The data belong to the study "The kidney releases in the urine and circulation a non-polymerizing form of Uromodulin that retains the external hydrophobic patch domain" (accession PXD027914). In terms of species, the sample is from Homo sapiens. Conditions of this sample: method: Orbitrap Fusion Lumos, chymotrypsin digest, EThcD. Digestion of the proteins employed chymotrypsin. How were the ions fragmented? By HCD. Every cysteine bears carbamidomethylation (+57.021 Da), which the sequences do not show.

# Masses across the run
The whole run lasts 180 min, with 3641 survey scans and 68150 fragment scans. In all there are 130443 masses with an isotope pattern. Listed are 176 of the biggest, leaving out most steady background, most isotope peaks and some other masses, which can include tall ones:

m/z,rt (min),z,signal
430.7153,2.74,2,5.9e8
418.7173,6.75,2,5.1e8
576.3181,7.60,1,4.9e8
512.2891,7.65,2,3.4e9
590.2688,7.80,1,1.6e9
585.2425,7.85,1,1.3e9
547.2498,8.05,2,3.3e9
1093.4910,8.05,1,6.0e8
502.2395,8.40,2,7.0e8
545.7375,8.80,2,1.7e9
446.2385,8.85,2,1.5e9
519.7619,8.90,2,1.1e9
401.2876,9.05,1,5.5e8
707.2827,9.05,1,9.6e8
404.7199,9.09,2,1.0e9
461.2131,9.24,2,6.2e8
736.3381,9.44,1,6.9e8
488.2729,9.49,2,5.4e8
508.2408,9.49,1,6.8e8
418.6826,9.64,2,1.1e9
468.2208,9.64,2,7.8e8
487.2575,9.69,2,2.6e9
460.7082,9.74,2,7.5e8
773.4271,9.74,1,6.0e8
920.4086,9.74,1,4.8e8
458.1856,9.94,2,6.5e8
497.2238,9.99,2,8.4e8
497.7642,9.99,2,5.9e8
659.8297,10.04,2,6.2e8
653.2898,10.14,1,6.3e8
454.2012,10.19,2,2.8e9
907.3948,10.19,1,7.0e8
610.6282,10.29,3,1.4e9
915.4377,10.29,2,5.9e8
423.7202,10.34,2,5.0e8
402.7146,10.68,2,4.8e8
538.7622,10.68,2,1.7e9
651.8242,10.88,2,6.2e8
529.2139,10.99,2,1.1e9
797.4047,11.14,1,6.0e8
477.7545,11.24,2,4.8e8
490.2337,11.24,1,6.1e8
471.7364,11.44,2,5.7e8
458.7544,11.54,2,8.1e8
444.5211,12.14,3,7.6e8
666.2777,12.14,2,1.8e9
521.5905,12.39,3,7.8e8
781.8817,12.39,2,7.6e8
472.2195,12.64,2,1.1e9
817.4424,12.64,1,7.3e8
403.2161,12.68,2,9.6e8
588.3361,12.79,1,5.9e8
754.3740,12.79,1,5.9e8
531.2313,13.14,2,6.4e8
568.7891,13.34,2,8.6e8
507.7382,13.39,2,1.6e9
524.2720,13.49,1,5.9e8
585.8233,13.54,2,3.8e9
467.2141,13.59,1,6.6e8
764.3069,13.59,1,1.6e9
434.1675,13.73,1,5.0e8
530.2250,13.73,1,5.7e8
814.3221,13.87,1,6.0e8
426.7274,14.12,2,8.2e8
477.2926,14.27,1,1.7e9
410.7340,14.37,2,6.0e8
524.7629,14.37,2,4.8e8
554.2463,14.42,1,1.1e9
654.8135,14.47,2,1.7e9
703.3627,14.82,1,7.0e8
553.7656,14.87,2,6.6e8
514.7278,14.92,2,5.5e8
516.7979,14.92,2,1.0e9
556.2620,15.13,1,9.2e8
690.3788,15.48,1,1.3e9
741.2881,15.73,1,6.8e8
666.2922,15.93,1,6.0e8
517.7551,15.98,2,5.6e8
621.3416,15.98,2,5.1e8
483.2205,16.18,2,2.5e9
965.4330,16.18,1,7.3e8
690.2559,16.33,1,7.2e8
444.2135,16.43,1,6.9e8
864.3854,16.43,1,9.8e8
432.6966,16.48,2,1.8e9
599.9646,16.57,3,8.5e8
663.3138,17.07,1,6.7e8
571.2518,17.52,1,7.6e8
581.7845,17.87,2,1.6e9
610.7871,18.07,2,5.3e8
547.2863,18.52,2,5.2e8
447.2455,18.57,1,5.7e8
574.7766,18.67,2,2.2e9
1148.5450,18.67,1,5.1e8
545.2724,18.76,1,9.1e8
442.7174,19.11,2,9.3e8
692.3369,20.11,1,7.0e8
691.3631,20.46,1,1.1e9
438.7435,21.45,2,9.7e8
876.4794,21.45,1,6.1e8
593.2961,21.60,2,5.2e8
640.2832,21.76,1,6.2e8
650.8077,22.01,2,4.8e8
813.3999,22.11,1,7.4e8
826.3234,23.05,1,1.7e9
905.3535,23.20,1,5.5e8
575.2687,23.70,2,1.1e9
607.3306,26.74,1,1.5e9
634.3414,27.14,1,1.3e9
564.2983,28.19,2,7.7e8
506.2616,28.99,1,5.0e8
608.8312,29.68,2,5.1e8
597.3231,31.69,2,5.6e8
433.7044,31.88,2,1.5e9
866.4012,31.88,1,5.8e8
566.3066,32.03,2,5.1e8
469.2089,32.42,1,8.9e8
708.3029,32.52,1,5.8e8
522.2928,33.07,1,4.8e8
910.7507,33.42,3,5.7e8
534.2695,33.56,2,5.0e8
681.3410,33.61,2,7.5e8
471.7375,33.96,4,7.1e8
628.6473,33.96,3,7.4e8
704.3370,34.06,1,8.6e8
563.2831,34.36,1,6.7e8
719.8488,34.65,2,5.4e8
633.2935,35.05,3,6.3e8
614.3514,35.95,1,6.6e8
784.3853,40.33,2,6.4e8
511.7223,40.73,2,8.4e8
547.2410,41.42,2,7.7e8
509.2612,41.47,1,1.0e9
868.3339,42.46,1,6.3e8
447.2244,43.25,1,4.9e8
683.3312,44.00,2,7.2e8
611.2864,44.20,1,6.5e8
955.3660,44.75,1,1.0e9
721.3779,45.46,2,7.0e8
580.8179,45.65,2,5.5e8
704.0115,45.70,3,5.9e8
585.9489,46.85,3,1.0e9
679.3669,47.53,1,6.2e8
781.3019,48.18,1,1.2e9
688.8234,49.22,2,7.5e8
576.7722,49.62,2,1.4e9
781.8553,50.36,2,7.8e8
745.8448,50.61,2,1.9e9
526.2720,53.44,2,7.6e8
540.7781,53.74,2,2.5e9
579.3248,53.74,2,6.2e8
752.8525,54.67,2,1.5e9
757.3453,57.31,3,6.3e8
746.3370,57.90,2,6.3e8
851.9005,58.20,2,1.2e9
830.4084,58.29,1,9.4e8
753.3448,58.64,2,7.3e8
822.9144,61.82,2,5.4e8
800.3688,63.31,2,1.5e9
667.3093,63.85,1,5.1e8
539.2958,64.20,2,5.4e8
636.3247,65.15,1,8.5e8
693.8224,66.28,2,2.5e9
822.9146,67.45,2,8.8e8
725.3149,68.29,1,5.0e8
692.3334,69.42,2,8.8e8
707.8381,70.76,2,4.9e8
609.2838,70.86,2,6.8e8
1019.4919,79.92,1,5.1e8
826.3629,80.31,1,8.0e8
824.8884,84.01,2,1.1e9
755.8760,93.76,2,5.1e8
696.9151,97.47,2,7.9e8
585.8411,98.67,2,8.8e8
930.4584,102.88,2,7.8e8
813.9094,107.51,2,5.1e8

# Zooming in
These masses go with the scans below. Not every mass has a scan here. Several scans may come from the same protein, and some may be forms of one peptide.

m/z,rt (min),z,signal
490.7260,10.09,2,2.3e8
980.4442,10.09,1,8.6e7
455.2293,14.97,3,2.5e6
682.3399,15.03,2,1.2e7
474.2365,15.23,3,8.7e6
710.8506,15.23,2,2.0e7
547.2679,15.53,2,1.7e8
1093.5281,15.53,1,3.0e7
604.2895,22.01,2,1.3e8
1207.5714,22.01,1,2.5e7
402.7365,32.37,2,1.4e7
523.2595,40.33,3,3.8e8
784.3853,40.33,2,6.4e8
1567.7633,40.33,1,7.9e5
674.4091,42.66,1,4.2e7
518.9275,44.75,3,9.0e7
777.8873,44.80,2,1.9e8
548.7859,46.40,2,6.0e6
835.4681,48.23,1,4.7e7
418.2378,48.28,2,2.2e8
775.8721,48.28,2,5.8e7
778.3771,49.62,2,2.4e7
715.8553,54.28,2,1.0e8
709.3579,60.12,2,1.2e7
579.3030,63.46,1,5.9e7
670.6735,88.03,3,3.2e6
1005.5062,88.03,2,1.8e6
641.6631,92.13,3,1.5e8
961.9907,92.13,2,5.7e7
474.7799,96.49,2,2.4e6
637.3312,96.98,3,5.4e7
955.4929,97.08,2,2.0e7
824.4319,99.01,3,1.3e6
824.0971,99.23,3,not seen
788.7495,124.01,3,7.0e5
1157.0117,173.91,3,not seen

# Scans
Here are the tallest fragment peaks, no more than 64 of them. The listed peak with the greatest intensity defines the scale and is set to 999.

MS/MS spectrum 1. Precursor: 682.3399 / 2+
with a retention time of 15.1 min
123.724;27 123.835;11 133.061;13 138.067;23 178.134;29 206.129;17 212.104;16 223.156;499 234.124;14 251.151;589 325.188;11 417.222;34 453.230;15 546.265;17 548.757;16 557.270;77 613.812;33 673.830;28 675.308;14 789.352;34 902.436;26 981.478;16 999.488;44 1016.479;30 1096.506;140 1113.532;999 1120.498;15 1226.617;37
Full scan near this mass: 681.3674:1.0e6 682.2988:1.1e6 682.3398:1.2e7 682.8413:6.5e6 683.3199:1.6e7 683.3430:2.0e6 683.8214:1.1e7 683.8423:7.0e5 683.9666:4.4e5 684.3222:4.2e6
Peptide: HLPNLNEEQRN [near certain, 99%]
Protein: Immunoglobulin G-binding protein A (spa, P38507, Staphylococcus aureus), a common contaminant
Peak labels: {"y1": 133.061, "internal-PN": 212.104, "a2": 223.156, "b2": 251.151, "internal-LPN": 325.188, "y3": 417.222, "y4": 546.265, "y9-17^2+": 548.757, "y9^2+": 557.270, "y10^2+": 613.812, "precursor-17^2+": 673.830, "y5": 675.308, "y6": 789.352, "y7": 902.436, "y8": 1016.479, "y9-17": 1096.506, "y9": 1113.532, "y10": 1226.617}

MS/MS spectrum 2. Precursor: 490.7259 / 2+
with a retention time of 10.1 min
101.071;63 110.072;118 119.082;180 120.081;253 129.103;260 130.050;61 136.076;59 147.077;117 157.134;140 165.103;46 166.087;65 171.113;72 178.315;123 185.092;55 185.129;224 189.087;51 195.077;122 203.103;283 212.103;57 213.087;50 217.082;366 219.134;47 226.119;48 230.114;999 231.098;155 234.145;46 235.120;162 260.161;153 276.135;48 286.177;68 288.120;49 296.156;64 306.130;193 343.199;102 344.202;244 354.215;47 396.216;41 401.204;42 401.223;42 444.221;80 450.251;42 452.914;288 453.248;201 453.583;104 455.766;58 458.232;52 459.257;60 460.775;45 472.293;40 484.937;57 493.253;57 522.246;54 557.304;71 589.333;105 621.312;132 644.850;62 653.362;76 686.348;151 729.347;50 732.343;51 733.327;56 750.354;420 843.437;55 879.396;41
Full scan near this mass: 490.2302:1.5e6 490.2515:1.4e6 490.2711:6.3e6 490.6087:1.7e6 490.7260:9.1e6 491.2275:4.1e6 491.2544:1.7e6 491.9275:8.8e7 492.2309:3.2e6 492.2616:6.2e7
Peptide: TEEQRNGF [very likely, 95%]
Protein: Immunoglobulin G-binding protein A (spa, P38507, Staphylococcus aureus), a common contaminant
Peak labels: {"Q immonium": 101.071, "F immonium": 120.081, "y1": 166.087, "a2": 203.103, "b2-18": 213.087, "b2": 231.098, "y4": 493.253, "y5": 621.312, "y6-18": 732.343, "y6-17": 733.327, "y6": 750.354, "y7": 879.396}

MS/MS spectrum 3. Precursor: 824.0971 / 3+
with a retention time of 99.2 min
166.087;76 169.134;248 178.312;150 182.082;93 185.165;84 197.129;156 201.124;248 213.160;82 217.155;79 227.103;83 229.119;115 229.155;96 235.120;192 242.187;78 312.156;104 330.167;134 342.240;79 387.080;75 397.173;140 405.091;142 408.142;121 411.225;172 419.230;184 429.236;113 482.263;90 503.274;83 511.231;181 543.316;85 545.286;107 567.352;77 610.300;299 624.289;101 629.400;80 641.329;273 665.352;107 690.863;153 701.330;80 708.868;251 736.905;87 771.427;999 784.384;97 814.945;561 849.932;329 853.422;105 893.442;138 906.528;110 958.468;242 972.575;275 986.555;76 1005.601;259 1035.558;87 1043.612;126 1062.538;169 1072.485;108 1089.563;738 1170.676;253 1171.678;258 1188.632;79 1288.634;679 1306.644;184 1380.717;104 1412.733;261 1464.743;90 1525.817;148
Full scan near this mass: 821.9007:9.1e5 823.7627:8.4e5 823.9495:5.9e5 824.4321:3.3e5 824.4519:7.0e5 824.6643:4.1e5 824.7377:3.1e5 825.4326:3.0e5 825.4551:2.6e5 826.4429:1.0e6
Peptide: N[+0.9840]ITVVKDPHFEVPVTCDKTGVL selected as M+1 [very likely, 90%]
Protein: Protocadherin Fat 2 (FAT2, Q9NYQ8)
Peak labels: {"a2": 201.124, "y2-18": 213.160, "b2": 229.119, "b3-18": 312.156, "b3": 330.167, "b4-18": 411.225, "b4": 429.236, "b9^2+": 503.274, "internal-PHFE": 511.231, "y10^2+": 545.286, "internal-PHFEV": 610.300, "b11^2+": 641.329, "b12^2+": 690.863, "internal-PVTCDK": 701.330, "b7": 771.427, "y15^2+": 849.932, "y8": 893.442, "y10": 1089.563, "y11": 1188.632, "b12": 1380.717, "y13": 1464.743}

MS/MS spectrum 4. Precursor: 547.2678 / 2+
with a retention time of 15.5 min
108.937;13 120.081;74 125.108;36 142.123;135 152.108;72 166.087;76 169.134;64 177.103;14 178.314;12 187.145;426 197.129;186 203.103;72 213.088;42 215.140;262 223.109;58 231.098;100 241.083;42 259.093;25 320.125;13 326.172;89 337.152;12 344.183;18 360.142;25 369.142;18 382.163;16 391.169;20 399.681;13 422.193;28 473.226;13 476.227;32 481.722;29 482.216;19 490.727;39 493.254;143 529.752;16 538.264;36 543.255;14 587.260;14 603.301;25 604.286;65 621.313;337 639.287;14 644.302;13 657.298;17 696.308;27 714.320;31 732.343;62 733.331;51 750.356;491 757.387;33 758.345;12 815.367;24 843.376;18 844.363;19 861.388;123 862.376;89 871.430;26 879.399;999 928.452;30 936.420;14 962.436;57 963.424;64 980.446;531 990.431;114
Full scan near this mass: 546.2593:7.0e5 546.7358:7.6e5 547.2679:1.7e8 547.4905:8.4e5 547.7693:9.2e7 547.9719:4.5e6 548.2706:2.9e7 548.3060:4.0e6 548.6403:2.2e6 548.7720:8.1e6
Against scan 2, this peptide measures about 113.08 Da heavier. Shared peaks include that scan's y1, y4, y5, y6 and y7. Moved by the same mass: that scan's b2 to 344.183 (b3 here).
Peptide: LTEEQRNGF [near certain, 99%]
Protein: Immunoglobulin G-binding protein A (spa, P38507, Staphylococcus aureus), a common contaminant
Peak labels: {"F immonium": 120.081, "y1": 166.087, "a2": 187.145, "b2-18": 197.129, "internal-TE-28": 203.103, "internal-TE-18": 213.088, "b2": 215.140, "y2": 223.109, "internal-TE": 231.098, "internal-EE-18": 241.083, "internal-EE": 259.093, "y3-17": 320.125, "b3-18": 326.172, "y3": 337.152, "b3": 344.183, "internal-TEE": 360.142, "b4": 473.226, "y4-17": 476.227, "y8-18^2+": 481.722, "y8-17^2+": 482.216, "y8^2+": 490.727, "y4": 493.254, "precursor-18^2+": 538.264, "internal-EEQR": 543.255, "y5-17": 604.286, "y5": 621.313, "y6-18": 732.343, "y6-17": 733.331, "y6": 750.356, "b6": 757.387, "y7-18": 861.388, "y7-17": 862.376, "b7": 871.430, "y7": 879.399, "b8": 928.452, "y8-18": 962.436, "y8-17": 963.424, "y8": 980.446}

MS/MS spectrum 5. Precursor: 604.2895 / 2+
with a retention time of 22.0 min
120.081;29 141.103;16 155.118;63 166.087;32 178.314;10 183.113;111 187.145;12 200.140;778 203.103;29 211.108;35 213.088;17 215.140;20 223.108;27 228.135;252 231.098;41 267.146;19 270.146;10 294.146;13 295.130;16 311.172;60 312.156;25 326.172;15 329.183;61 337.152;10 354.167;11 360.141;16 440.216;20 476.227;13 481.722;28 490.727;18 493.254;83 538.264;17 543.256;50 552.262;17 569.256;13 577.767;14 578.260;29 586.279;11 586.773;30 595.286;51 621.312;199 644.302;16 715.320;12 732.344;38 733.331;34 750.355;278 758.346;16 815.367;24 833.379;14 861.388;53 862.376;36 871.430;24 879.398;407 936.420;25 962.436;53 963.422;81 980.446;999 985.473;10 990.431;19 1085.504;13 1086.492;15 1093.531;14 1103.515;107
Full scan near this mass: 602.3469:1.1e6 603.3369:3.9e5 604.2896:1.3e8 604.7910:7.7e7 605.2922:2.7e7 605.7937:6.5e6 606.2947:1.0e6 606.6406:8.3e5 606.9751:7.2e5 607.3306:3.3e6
Relative to scan 4, this peptide measures about 114.04 Da heavier. The peaks in common include that scan's y2, y3, y4, y5, y6, y7, y8 and y8^2+. Moved by the same mass: scan 4's b2 to 329.183 (b3 here), b6 to 871.430 (b7 here), b7 to 985.473 (b8 here).
Peptide: NLTEEQRNGF [near certain, 99%]
Protein: Immunoglobulin G-binding protein A (spa, P38507, Staphylococcus aureus), a common contaminant
Peak labels: {"F immonium": 120.081, "y1": 166.087, "internal-LT-28": 187.145, "a2": 200.140, "internal-TE-28": 203.103, "b2-17": 211.108, "internal-TE-18": 213.088, "internal-LT": 215.140, "y2": 223.108, "b2": 228.135, "internal-TE": 231.098, "b3-18": 311.172, "b3-17": 312.156, "b3": 329.183, "y3": 337.152, "internal-TEE": 360.141, "b4-18": 440.216, "y4-17": 476.227, "y8-18^2+": 481.722, "y8^2+": 490.727, "y4": 493.254, "y9-18^2+": 538.264, "internal-EEQR": 543.256, "b5-18": 569.256, "precursor-18^2+": 595.286, "y5": 621.312, "y6-18": 732.344, "y6-17": 733.331, "y6": 750.355, "y7-18": 861.388, "y7-17": 862.376, "b7": 871.430, "y7": 879.398, "y8-18": 962.436, "y8-17": 963.422, "y8": 980.446, "b8": 985.473, "y9": 1093.531}

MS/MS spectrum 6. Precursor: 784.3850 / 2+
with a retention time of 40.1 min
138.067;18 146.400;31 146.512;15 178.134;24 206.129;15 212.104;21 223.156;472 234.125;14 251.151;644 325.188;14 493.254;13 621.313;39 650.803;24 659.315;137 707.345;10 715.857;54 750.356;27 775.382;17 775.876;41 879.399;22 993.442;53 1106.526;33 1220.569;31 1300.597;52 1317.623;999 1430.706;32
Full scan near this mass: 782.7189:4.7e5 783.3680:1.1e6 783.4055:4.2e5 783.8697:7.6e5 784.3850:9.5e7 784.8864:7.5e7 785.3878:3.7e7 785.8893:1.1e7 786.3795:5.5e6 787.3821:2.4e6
Against scan 1, the neutral mass is about 204.09 Da heavier. The peaks in common include that scan's b2. Moved by the same mass: that scan's y3 to 621.313 (y5 here), y4 to 750.356 (y6 here), y5 to 879.399 (y7 here), y6 to 993.442 (y8 here), y7 to 1106.526 (y9 here).
Peptide: HLPNLNEEQRNGF [near certain, 99%]
Protein: Immunoglobulin G-binding protein A (spa, P38507, Staphylococcus aureus), a common contaminant
Peak labels: {"internal-PN": 212.104, "a2": 223.156, "b2": 251.151, "internal-LPN": 325.188, "y4": 493.254, "y5": 621.313, "y11-17^2+": 650.803, "y11^2+": 659.315, "y12-17^2+": 707.345, "y12^2+": 715.857, "y6": 750.356, "precursor-18^2+": 775.382, "precursor-17^2+": 775.876, "y7": 879.399, "y8": 993.442, "y9": 1106.526, "y10": 1220.569, "y11-17": 1300.597, "y11": 1317.623, "y12": 1430.706}

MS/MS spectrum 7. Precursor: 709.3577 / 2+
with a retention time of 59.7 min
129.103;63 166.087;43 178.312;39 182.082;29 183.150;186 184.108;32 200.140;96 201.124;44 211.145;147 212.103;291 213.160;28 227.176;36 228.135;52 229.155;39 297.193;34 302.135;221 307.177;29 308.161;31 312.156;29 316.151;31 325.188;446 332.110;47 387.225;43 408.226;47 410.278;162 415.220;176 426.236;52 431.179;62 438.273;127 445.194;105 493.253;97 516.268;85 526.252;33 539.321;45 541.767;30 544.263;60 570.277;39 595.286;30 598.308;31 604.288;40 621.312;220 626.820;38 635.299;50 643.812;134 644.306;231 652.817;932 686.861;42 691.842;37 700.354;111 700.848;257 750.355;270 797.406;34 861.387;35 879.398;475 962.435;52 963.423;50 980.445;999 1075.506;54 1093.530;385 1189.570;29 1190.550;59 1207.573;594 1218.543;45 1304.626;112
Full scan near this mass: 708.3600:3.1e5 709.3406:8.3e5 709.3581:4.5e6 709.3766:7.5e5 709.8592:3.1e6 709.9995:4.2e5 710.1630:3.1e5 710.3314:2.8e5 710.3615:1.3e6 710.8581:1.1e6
Compared with scan 5, the neutral mass is about 210.14 Da heavier. Shared peaks include scan 5's y1, y4, y5, y6, y7, y8 and y9. Moved by the same mass: that scan's b2 to 438.273 (b4 here), b3 to 539.321 (b5 here).
Peptide: LPNLTEEQRNGF [near certain, 99%]
Protein: Immunoglobulin G-binding protein A (spa, P38507, Staphylococcus aureus), a common contaminant
Peak labels: {"y1": 166.087, "a2": 183.150, "internal-PN-28": 184.108, "internal-NL-28": 200.140, "b2": 211.145, "internal-PN": 212.103, "internal-NL": 228.135, "a3": 297.193, "b3-18": 307.177, "b3-17": 308.161, "b3": 325.188, "a4": 410.278, "internal-PNLT": 426.236, "b4": 438.273, "y4": 493.253, "b5": 539.321, "y10-18^2+": 595.286, "b10^2+": 598.308, "y10^2+": 604.288, "y5": 621.312, "b11^2+": 626.820, "y11-18^2+": 643.812, "y11-17^2+": 644.306, "y11^2+": 652.817, "precursor-18^2+": 700.354, "precursor-17^2+": 700.848, "y6": 750.355, "b7": 797.406, "y7-18": 861.387, "y7": 879.398, "y8-18": 962.435, "y8-17": 963.423, "y8": 980.445, "y9": 1093.530, "y10-18": 1189.570, "y10-17": 1190.550, "y10": 1207.573, "y11": 1304.626}

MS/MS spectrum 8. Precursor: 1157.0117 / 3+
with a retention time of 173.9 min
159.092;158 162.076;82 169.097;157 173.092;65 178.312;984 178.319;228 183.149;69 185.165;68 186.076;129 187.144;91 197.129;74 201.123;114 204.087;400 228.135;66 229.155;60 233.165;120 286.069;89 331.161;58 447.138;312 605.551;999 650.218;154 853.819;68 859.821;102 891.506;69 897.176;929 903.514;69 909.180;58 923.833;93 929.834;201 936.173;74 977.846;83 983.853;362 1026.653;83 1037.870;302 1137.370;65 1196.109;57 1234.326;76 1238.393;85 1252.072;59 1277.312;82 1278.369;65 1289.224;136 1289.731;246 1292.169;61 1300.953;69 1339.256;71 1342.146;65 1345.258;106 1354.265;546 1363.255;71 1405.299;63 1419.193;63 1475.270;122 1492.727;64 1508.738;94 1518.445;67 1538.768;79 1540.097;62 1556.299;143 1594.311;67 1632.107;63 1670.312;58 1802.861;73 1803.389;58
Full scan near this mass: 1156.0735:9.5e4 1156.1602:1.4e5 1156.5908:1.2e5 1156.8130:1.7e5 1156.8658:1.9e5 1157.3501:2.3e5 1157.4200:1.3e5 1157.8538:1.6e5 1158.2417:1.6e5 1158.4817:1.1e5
Peptide: none found

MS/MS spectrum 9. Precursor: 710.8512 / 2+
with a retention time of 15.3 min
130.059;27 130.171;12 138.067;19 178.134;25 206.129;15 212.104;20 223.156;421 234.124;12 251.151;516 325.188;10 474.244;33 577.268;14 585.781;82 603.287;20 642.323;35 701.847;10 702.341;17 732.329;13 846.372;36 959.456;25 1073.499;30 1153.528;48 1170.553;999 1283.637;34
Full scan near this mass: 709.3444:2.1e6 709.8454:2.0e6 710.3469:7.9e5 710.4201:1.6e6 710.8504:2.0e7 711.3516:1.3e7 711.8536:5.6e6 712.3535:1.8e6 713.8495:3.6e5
Against scan 1, this peptide measures about 57.02 Da heavier. Shared peaks include scan 1's b2. Moved by the same mass: that scan's y3 to 474.244 (y4 here), y4 to 603.287 (y5 here), y5 to 732.329 (y6 here), y6 to 846.372 (y7 here), y7 to 959.456 (y8 here).
Peptide: HLPNLNEEQRNG [near certain, 99%]
Protein: Immunoglobulin G-binding protein A (spa, P38507, Staphylococcus aureus), a common contaminant
Peak labels: {"internal-PN": 212.104, "a2": 223.156, "b2": 251.151, "internal-LPN": 325.188, "y4": 474.244, "y10-17^2+": 577.268, "y10^2+": 585.781, "y5": 603.287, "y11^2+": 642.323, "precursor-18^2+": 701.847, "precursor-17^2+": 702.341, "y6": 732.329, "y7": 846.372, "y8": 959.456, "y9": 1073.499, "y10-17": 1153.528, "y10": 1170.553, "y11": 1283.637}

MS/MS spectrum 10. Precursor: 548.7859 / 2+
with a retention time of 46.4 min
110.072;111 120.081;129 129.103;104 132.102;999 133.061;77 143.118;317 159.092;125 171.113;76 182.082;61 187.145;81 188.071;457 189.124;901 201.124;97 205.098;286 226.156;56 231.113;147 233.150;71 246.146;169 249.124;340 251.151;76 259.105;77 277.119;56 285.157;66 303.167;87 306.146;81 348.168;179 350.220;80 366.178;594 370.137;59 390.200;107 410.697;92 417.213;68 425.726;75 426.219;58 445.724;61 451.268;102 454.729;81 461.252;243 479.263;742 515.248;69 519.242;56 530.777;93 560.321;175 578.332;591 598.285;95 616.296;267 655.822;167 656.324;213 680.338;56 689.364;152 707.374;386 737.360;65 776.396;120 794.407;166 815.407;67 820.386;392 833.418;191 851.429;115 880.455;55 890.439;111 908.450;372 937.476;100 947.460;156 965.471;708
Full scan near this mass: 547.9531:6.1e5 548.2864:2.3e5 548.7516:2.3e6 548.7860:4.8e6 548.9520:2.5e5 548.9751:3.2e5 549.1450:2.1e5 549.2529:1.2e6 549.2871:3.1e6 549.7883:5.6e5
Peptide: VTIHVEDGNL [very likely, 95%]
Protein: Protocadherin Fat 2 (FAT2, Q9NYQ8)
Peak labels: {"H immonium": 110.072, "y1": 132.102, "b2": 201.124, "y2": 246.146, "y3-18": 285.157, "y3": 303.167, "internal-HVE-18": 348.168, "internal-IHV": 350.220, "internal-HVE": 366.178, "b8-18^2+": 417.213, "b8^2+": 426.219, "b4": 451.268, "internal-IHVE": 479.263, "b7-18": 776.396, "b7": 794.407, "b8-18": 833.418, "b8": 851.429, "a9": 937.476, "b9-18": 947.460, "b9": 965.471}

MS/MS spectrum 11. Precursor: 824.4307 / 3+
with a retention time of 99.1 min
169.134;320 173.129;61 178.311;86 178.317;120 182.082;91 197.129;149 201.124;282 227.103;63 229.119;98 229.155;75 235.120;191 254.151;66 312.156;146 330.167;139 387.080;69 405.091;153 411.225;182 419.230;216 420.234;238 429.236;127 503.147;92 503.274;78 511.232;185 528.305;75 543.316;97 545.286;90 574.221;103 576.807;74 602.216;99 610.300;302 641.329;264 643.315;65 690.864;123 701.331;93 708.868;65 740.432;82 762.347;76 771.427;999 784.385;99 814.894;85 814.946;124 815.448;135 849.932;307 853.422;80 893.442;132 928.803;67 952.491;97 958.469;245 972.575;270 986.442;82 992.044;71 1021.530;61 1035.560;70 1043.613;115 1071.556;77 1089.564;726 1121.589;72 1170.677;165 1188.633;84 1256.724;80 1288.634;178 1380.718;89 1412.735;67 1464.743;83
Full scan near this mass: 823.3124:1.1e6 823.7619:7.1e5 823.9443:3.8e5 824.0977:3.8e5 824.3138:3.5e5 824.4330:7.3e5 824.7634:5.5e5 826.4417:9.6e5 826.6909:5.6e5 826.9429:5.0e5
Peptide: N[+0.9840]ITVVKDPHFEVPVTCDKTGVL selected as M+2 [very likely, 90%]
Protein: Protocadherin Fat 2 (FAT2, Q9NYQ8)
Peak labels: {"internal-VP-28": 169.134, "internal-VP": 197.129, "a2": 201.124, "b2": 229.119, "internal-PH": 235.120, "b3-18": 312.156, "b3": 330.167, "b4-18": 411.225, "b4": 429.236, "b9^2+": 503.274, "internal-PHFE": 511.232, "b5": 528.305, "y10^2+": 545.286, "b10^2+": 576.807, "internal-PHFEV": 610.300, "b11^2+": 641.329, "b12^2+": 690.864, "internal-PVTCDK": 701.331, "b7": 771.427, "y15^2+": 849.932, "y8": 893.442, "y10-18": 1071.556, "y10": 1089.564, "y11": 1188.633, "b12": 1380.718, "y13": 1464.743}

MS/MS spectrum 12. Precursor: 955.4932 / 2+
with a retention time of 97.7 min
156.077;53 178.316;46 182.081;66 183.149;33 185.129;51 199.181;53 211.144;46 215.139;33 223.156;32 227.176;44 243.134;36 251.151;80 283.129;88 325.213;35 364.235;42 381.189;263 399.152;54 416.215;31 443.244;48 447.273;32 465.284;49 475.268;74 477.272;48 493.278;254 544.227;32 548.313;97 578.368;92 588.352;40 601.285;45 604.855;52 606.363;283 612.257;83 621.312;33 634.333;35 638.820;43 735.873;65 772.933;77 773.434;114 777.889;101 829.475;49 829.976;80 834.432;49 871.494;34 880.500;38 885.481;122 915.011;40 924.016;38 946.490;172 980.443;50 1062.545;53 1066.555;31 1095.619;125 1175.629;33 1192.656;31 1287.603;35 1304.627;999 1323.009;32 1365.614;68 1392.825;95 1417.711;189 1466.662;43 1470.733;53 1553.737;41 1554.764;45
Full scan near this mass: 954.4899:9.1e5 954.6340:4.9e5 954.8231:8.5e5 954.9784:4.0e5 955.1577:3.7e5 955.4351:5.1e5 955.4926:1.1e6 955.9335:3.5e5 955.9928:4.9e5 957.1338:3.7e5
Relative to scan 7, the neutral mass is about 492.27 Da heavier. The peaks in common include scan 7's y5, y8 and y11.
Peptide: EILHLPNLTEEQRNGF [very likely, 90%]
Protein: Immunoglobulin G-binding protein A (spa, P38507, Staphylococcus aureus), a common contaminant
Peak labels: {"internal-LP-28": 183.149, "internal-IL-28": 199.181, "internal-LP": 211.144, "a2": 215.139, "internal-LH-28": 223.156, "internal-IL": 227.176, "b2": 243.134, "internal-LH": 251.151, "internal-ILH": 364.235, "a4": 465.284, "b4-18": 475.268, "b4": 493.278, "a5": 578.368, "b5-18": 588.352, "b5": 606.363, "y5": 621.312, "y13^2+": 777.889, "y14^2+": 834.432, "precursor-18^2+": 946.490, "y8": 980.443, "y11-17": 1287.603, "y11": 1304.627, "y13": 1554.764}

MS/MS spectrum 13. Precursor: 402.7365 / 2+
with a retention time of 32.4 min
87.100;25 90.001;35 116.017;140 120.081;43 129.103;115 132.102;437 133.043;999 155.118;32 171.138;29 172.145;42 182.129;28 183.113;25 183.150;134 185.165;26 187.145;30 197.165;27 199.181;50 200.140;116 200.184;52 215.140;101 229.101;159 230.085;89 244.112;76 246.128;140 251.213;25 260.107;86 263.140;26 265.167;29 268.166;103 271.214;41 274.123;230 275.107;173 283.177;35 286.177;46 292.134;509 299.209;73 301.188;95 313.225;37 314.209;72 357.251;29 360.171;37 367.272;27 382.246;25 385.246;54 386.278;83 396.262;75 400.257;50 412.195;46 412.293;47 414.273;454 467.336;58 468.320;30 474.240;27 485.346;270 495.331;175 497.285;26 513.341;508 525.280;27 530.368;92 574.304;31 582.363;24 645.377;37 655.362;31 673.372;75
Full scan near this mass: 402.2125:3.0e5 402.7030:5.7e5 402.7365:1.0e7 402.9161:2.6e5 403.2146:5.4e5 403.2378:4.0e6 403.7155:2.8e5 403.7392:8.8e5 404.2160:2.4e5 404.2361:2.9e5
Peptide: no confident match

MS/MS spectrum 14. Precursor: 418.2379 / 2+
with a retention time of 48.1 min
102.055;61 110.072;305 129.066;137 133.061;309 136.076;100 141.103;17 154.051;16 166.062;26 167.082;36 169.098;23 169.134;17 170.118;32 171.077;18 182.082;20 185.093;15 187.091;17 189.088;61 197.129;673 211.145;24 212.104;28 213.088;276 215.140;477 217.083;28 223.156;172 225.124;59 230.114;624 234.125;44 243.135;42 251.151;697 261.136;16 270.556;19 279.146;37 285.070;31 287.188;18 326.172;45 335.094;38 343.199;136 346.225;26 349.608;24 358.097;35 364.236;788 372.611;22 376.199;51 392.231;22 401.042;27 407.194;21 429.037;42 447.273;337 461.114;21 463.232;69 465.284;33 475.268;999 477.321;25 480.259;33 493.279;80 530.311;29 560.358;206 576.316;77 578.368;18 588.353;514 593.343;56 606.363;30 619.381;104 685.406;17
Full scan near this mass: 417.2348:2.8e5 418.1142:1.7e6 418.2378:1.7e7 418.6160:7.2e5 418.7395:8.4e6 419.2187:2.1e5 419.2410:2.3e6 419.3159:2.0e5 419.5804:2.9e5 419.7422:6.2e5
Against scan 12, the neutral mass is about 1074.51 Da lighter. Recurring here: scan 12's b2, b4 and b5. Shifted by that mass: scan 12's y11 to 230.114 (y2 here), y13 to 480.259 (y4 here).
Peptide: EILHLPN [near certain, 99%]
Protein: Immunoglobulin G-binding protein A (spa, P38507, Staphylococcus aureus), a common contaminant
Peak labels: {"a1": 102.055, "H immonium": 110.072, "y1": 133.061, "internal-LP": 211.145, "y2-18": 212.104, "y2-17": 213.088, "a2": 215.140, "internal-LH-28": 223.156, "b2-18": 225.124, "y2": 230.114, "b2": 243.135, "internal-LH": 251.151, "y3-17": 326.172, "y3": 343.199, "internal-ILH": 364.236, "y4-17": 463.232, "a4": 465.284, "b4-18": 475.268, "internal-ILHL": 477.321, "y4": 480.259, "b4": 493.279, "y5-17": 576.316, "a5": 578.368, "b5-18": 588.353, "y5": 593.343, "b5": 606.363, "b6-18": 685.406}

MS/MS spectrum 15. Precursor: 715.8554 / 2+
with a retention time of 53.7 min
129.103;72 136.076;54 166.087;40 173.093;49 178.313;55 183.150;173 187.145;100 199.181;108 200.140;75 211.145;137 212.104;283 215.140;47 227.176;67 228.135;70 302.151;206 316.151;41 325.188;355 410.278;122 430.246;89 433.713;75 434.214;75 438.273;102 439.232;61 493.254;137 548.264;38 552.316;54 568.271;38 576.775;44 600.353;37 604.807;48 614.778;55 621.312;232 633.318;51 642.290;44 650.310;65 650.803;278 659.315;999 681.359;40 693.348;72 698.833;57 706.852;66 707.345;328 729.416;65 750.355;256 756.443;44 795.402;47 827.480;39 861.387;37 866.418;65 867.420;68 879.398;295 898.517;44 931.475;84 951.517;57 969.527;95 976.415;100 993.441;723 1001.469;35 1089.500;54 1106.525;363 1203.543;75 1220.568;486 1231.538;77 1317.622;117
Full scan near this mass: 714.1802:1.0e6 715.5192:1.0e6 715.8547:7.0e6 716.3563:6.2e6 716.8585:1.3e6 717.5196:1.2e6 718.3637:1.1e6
Relative to scan 6, the neutral mass is about 137.06 Da lighter. Recurring here: that scan's y5, y6, y7, y8, y9, y10, y11 and y11^2+.
Peptide: LPNLNEEQRNGF [near certain, 99%]
Protein: Immunoglobulin G-binding protein A (spa, P38507, Staphylococcus aureus), a common contaminant
Peak labels: {"y1": 166.087, "a2": 183.150, "internal-NL-28": 200.140, "b2": 211.145, "internal-PN": 212.104, "internal-NL": 228.135, "b3": 325.188, "a4": 410.278, "b4": 438.273, "internal-PNLN": 439.232, "y4": 493.254, "b5": 552.316, "internal-PNLNE": 568.271, "b10^2+": 604.807, "y5": 621.312, "b11^2+": 633.318, "y11-18^2+": 650.310, "y11-17^2+": 650.803, "y11^2+": 659.315, "b6": 681.359, "precursor-18^2+": 706.852, "precursor-17^2+": 707.345, "y6": 750.355, "y7-18": 861.387, "y7": 879.398, "y8-17": 976.415, "y8": 993.441, "y9-17": 1089.500, "y9": 1106.525, "y10-17": 1203.543, "y10": 1220.568, "y11": 1317.622}

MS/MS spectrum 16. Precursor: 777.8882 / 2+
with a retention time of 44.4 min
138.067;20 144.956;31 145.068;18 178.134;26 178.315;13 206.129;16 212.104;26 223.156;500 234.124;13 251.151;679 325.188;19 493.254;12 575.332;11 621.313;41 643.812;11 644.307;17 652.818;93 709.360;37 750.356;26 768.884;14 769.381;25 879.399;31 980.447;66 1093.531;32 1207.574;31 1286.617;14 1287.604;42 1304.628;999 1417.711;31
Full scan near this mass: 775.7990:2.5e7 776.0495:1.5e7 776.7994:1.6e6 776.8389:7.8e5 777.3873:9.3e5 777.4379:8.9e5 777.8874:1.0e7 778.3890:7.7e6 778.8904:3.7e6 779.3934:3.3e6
Compared with scan 7, this peptide measures about 137.06 Da heavier. Shared peaks include scan 7's y5, y6, y7, y8, y9, y10, y11 and y11^2+. Moved by the same mass: that scan's b4 to 575.332 (b5 here).
Peptide: HLPNLTEEQRNGF [near certain, 99%]
Protein: Immunoglobulin G-binding protein A (spa, P38507, Staphylococcus aureus), a common contaminant
Peak labels: {"internal-PN": 212.104, "a2": 223.156, "b2": 251.151, "internal-LPN": 325.188, "y4": 493.254, "b5": 575.332, "y5": 621.313, "y11-18^2+": 643.812, "y11-17^2+": 644.307, "y11^2+": 652.818, "y12^2+": 709.360, "y6": 750.356, "precursor-18^2+": 768.884, "precursor-17^2+": 769.381, "y7": 879.399, "y8": 980.447, "y9": 1093.531, "y10": 1207.574, "y11-18": 1286.617, "y11-17": 1287.604, "y11": 1304.628, "y12": 1417.711}

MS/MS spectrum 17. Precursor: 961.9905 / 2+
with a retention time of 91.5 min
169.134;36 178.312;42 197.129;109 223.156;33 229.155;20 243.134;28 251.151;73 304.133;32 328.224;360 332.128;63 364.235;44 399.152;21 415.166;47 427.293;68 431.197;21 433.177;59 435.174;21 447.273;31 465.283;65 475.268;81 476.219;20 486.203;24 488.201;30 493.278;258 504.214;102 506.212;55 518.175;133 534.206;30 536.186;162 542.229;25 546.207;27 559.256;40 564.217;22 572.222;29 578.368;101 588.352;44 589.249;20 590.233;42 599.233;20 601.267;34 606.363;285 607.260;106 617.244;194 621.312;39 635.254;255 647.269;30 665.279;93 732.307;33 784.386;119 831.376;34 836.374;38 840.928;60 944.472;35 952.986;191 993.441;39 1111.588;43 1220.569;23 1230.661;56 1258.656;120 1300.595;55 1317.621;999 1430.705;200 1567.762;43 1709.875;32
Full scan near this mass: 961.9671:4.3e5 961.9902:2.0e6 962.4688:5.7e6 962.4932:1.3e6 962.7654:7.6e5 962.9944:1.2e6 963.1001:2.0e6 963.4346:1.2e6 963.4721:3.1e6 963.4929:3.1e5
Against scan 6, this peptide measures about 355.21 Da heavier. The peaks in common include that scan's y5, y8, y10 and y11. Shifted by that mass: that scan's b2 to 606.363 (b5 here).
Peptide: EILHLPNLNEEQRNGF [near certain, 99%]
Protein: Immunoglobulin G-binding protein A (spa, P38507, Staphylococcus aureus), a common contaminant
Peak labels: {"internal-LH-28": 223.156, "b2": 243.134, "internal-LH": 251.151, "a3": 328.224, "internal-ILH": 364.235, "a4": 465.283, "b4-18": 475.268, "b4": 493.278, "a5": 578.368, "b5-18": 588.352, "b5": 606.363, "y5": 621.312, "y13^2+": 784.386, "y14^2+": 840.928, "precursor-18^2+": 952.986, "y8": 993.441, "y10": 1220.569, "y11-17": 1300.595, "y11": 1317.621, "y13": 1567.762}

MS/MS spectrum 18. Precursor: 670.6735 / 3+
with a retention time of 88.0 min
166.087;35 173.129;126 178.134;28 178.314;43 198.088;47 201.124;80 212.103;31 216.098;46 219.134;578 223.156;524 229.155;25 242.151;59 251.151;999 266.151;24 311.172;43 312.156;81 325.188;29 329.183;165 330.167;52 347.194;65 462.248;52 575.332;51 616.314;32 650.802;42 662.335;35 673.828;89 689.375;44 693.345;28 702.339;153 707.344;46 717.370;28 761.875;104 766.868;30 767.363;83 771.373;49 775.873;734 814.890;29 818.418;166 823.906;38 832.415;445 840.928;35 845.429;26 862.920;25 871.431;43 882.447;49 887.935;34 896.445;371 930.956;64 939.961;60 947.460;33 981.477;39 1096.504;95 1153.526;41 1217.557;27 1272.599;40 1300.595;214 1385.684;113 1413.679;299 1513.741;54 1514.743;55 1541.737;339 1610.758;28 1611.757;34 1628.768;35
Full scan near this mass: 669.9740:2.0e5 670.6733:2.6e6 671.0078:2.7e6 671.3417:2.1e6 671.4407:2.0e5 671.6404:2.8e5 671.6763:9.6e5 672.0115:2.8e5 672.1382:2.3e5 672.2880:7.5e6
Peptide: HLPNLNEEQRN[+0.9840]GFIQSL [near certain, 99%]
Protein: Immunoglobulin G-binding protein A (spa, P38507, Staphylococcus aureus), a common contaminant
Peak labels: {"internal-QS-18": 198.088, "y2-18": 201.124, "internal-PN": 212.103, "internal-QS": 216.098, "y2": 219.134, "a2": 223.156, "internal-IQ": 242.151, "b2": 251.151, "internal-LPN": 325.188, "y3-18": 329.183, "y3-17": 330.167, "y3": 347.194, "b4": 462.248, "b5": 575.332, "b10^2+": 616.314, "b11^2+": 673.828, "b6": 689.375, "b12^2+": 702.339, "b13-18^2+": 766.868, "b13-17^2+": 767.363, "b13^2+": 775.873, "b7": 818.418, "b14-17^2+": 823.906, "b14^2+": 832.415, "y15-18^2+": 871.431, "b15-17^2+": 887.935, "b15^2+": 896.445, "b16-18^2+": 930.956, "b16^2+": 939.961, "b8": 947.460}

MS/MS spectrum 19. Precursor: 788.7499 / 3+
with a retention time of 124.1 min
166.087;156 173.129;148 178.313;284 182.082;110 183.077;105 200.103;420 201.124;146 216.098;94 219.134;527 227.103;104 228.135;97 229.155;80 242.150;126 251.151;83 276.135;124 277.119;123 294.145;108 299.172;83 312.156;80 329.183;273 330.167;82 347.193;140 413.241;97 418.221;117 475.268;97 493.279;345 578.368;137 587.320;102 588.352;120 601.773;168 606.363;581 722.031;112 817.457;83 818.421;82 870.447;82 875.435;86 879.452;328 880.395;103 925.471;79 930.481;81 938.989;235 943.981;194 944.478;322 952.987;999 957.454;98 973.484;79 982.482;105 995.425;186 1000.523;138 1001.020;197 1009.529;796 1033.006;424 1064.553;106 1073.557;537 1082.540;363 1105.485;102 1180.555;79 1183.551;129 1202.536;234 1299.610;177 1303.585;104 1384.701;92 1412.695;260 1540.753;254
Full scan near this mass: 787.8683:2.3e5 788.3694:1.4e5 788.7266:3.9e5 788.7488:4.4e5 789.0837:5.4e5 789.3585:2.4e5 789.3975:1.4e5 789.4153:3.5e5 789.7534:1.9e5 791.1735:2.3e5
Relative to scan 18, this peptide measures about 354.23 Da heavier. The peaks in common include scan 18's y2 and y3. Moved by the same mass, divided by the ion's charge: scan 18's b12^2+ to 879.452 (b15^2+ here), b13^2+ to 952.987 (b16^2+ here), b14^2+ to 1009.529 (b17^2+ here), b15^2+ to 1073.557 (b18^2+ here).
Peptide: EILHLPNLNEEQRNGFIQSL [very likely, 90%]
Protein: Immunoglobulin G-binding protein A (spa, P38507, Staphylococcus aureus), a common contaminant
Peak labels: {"y2-18": 201.124, "internal-QS": 216.098, "y2": 219.134, "internal-NL": 228.135, "internal-IQ": 242.150, "internal-LH": 251.151, "y3-18": 329.183, "y3-17": 330.167, "y3": 347.193, "b4-18": 475.268, "b4": 493.279, "a5": 578.368, "b10^2+": 587.320, "b5-18": 588.352, "b5": 606.363, "b7": 817.457, "b15-18^2+": 870.447, "b15^2+": 879.452, "b16-18^2+": 943.981, "b16-17^2+": 944.478, "b16^2+": 952.987, "b17-18^2+": 1000.523, "b17-17^2+": 1001.020, "b17^2+": 1009.529, "b18-18^2+": 1064.553, "b18^2+": 1073.557}

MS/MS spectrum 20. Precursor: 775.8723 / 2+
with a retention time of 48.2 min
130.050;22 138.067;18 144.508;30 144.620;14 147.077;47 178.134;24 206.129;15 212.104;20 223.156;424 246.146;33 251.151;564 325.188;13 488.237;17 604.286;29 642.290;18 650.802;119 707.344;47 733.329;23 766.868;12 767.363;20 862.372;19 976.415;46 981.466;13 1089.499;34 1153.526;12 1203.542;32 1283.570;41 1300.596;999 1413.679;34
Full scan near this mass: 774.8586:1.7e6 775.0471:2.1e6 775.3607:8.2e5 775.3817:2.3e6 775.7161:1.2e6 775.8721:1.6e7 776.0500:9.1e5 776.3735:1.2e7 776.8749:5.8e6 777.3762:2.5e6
Peptide: HLPNLNEEQRN[-17.0265]GF [toss-up, 45%] / HLPNLNEEQ[-17.0265]RNGF [long shot, 25%]
Protein: Immunoglobulin G-binding protein A (spa, P38507, Staphylococcus aureus), a common contaminant, if the peptide is right
Peak labels, taking the likeliest candidate: {"internal-PN": 212.104, "a2": 223.156, "b2": 251.151, "internal-LPN": 325.188, "y5": 604.286, "y11-17^2+": 642.290, "y11^2+": 650.802, "y12^2+": 707.344, "y6": 733.329, "precursor-18^2+": 766.868, "precursor-17^2+": 767.363, "y7": 862.372, "y8": 976.415, "y9": 1089.499, "y10": 1203.542, "y11-17": 1283.570, "y11": 1300.596, "y12": 1413.679}

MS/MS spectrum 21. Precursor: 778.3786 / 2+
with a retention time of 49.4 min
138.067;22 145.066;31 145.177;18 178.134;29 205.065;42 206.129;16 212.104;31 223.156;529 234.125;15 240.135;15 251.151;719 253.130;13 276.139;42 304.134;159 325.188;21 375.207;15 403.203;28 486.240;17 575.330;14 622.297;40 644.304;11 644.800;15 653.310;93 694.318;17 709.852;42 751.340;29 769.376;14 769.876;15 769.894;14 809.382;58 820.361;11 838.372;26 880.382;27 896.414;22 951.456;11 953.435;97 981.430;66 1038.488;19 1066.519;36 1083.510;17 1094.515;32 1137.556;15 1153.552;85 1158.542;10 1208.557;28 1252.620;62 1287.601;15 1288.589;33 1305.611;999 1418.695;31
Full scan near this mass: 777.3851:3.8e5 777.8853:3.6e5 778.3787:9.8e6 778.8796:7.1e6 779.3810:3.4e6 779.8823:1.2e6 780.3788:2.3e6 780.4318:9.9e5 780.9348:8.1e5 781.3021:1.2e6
Relative to scan 16, the neutral mass is about 0.98 Da heavier. Shared peaks include scan 16's b2 and b5. Shifted by that mass: that scan's y5 to 622.297, y6 to 751.340, y7 to 880.382, y8 to 981.430, y9 to 1094.515.
Peptide: HLPNLTEEQRN[+0.9840]GF [very likely, 90%]
Protein: Immunoglobulin G-binding protein A (spa, P38507, Staphylococcus aureus), a common contaminant
Peak labels: {"internal-PN": 212.104, "a2": 223.156, "b2": 251.151, "internal-LPN": 325.188, "b5": 575.330, "y5": 622.297, "y11-18^2+": 644.304, "y11-17^2+": 644.800, "y11^2+": 653.310, "y12^2+": 709.852, "y6": 751.340, "precursor-18^2+": 769.376, "precursor-18^2+ 13C": 769.876, "y7": 880.382, "y8": 981.430, "y9": 1094.515, "y10": 1208.557, "y11-18": 1287.601, "y11-17": 1288.589, "y11": 1305.611, "y12": 1418.695}

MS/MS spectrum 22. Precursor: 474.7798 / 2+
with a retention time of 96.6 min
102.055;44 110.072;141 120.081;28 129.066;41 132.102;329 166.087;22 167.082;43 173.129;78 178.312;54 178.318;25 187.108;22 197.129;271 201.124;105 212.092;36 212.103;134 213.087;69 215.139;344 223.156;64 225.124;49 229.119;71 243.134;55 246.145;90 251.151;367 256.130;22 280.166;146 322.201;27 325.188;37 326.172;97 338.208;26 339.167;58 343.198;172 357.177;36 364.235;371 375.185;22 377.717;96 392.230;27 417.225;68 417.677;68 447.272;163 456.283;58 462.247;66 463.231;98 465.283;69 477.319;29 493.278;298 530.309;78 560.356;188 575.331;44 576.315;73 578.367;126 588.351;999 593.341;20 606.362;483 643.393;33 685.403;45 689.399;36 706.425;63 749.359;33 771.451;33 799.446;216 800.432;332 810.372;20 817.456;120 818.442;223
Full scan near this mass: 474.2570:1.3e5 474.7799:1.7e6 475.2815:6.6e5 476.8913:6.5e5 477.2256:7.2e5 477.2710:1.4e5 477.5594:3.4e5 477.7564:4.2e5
Compared with scan 14, this peptide measures about 113.08 Da heavier. The peaks in common include that scan's b2, b4 and b5. Moved by the same mass: scan 14's y1 to 246.145 (y2 here), y2 to 343.198 (y3 here), y3 to 456.283 (y4 here), y4 to 593.341 (y5 here), y5 to 706.425 (y6 here).
Peptide: EILHLPNL [near certain, 99%]
Protein: Immunoglobulin G-binding protein A (spa, P38507, Staphylococcus aureus), a common contaminant
Peak labels: {"a1": 102.055, "H immonium": 110.072, "y1": 132.102, "internal-PN": 212.103, "a2": 215.139, "internal-LH-28": 223.156, "b2-18": 225.124, "y2-17": 229.119, "b2": 243.134, "y2": 246.145, "internal-LH": 251.151, "y3-18": 325.188, "y3-17": 326.172, "b3-18": 338.208, "y3": 343.198, "internal-ILH": 364.235, "y4": 456.283, "internal-HLPN": 462.247, "a4": 465.283, "internal-ILHL": 477.319, "b4": 493.278, "y5-17": 576.315, "a5": 578.367, "b5-18": 588.351, "y5": 593.341, "b5": 606.362, "b6-18": 685.403, "y6-17": 689.399, "y6": 706.425, "b7-18": 799.446, "b7-17": 800.432, "b7": 817.456}

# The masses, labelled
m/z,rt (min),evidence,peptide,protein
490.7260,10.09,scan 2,TEEQRNGF,"spa of Staphylococcus aureus, a contaminant"
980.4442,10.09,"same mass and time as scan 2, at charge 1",TEEQRNGF,"spa of Staphylococcus aureus, a contaminant"
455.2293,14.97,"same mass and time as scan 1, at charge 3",HLPNLNEEQRN,"spa of Staphylococcus aureus, a contaminant"
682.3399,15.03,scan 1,HLPNLNEEQRN,"spa of Staphylococcus aureus, a contaminant"
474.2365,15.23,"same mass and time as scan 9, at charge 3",HLPNLNEEQRNG,"spa of Staphylococcus aureus, a contaminant"
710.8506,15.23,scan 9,HLPNLNEEQRNG,"spa of Staphylococcus aureus, a contaminant"
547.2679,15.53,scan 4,LTEEQRNGF,"spa of Staphylococcus aureus, a contaminant"
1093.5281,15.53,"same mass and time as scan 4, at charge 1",LTEEQRNGF,"spa of Staphylococcus aureus, a contaminant"
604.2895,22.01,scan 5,NLTEEQRNGF,"spa of Staphylococcus aureus, a contaminant"
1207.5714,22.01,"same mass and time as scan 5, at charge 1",NLTEEQRNGF,"spa of Staphylococcus aureus, a contaminant"
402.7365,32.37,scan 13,unknown,-
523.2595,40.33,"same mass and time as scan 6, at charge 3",HLPNLNEEQRNGF,"spa of Staphylococcus aureus, a contaminant"
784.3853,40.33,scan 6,HLPNLNEEQRNGF,"spa of Staphylococcus aureus, a contaminant"
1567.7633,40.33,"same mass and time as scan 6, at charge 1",HLPNLNEEQRNGF,"spa of Staphylococcus aureus, a contaminant"
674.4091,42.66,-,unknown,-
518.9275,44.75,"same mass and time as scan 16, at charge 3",HLPNLTEEQRNGF,"spa of Staphylococcus aureus, a contaminant"
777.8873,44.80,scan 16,HLPNLTEEQRNGF,"spa of Staphylococcus aureus, a contaminant"
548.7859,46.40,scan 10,VTIHVEDGNL,FAT2
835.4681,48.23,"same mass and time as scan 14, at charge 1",EILHLPN,"spa of Staphylococcus aureus, a contaminant"
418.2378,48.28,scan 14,EILHLPN,"spa of Staphylococcus aureus, a contaminant"
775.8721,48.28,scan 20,HLPNLNEEQRN[-17.0265]GF (only a guess),"spa of Staphylococcus aureus, a contaminant, if the peptide is right"
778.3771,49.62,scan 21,HLPNLTEEQRN[+0.9840]GF,"spa of Staphylococcus aureus, a contaminant"
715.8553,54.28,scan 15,LPNLNEEQRNGF,"spa of Staphylococcus aureus, a contaminant"
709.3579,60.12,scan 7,LPNLTEEQRNGF,"spa of Staphylococcus aureus, a contaminant"
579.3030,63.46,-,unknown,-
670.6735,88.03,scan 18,HLPNLNEEQRN[+0.9840]GFIQSL,"spa of Staphylococcus aureus, a contaminant"
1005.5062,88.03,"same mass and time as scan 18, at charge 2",HLPNLNEEQRN[+0.9840]GFIQSL,"spa of Staphylococcus aureus, a contaminant"
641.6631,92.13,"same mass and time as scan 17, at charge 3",EILHLPNLNEEQRNGF,"spa of Staphylococcus aureus, a contaminant"
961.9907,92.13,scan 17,EILHLPNLNEEQRNGF,"spa of Staphylococcus aureus, a contaminant"
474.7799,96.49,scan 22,EILHLPNL,"spa of Staphylococcus aureus, a contaminant"
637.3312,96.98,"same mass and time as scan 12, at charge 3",EILHLPNLTEEQRNGF,"spa of Staphylococcus aureus, a contaminant"
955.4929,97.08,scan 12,EILHLPNLTEEQRNGF,"spa of Staphylococcus aureus, a contaminant"
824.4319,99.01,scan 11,N[+0.9840]ITVVKDPHFEVPVTCDKTGVL selected as M+2,FAT2
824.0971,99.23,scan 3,N[+0.9840]ITVVKDPHFEVPVTCDKTGVL selected as M+1,FAT2
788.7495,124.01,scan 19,EILHLPNLNEEQRNGFIQSL,"spa of Staphylococcus aureus, a contaminant"
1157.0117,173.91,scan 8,unknown,-

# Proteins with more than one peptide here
- Scans 1, 2, 4, 5, 6, 7, 9, 12, 14, 15, 16, 17, 18, 19, 21 and 22: 15 peptides of Immunoglobulin G-binding protein A (spa, P38507, Staphylococcus aureus), a common contaminant. These scans cover residues 226-245 and 284-299 of its 508 residues. Scan 20 may belong here too.
- Scans 3, 10 and 11: 2 peptides of Protocadherin Fat 2 (FAT2, Q9NYQ8). These scans cover residues 655-676 and 1541-1550 of its 4349 residues.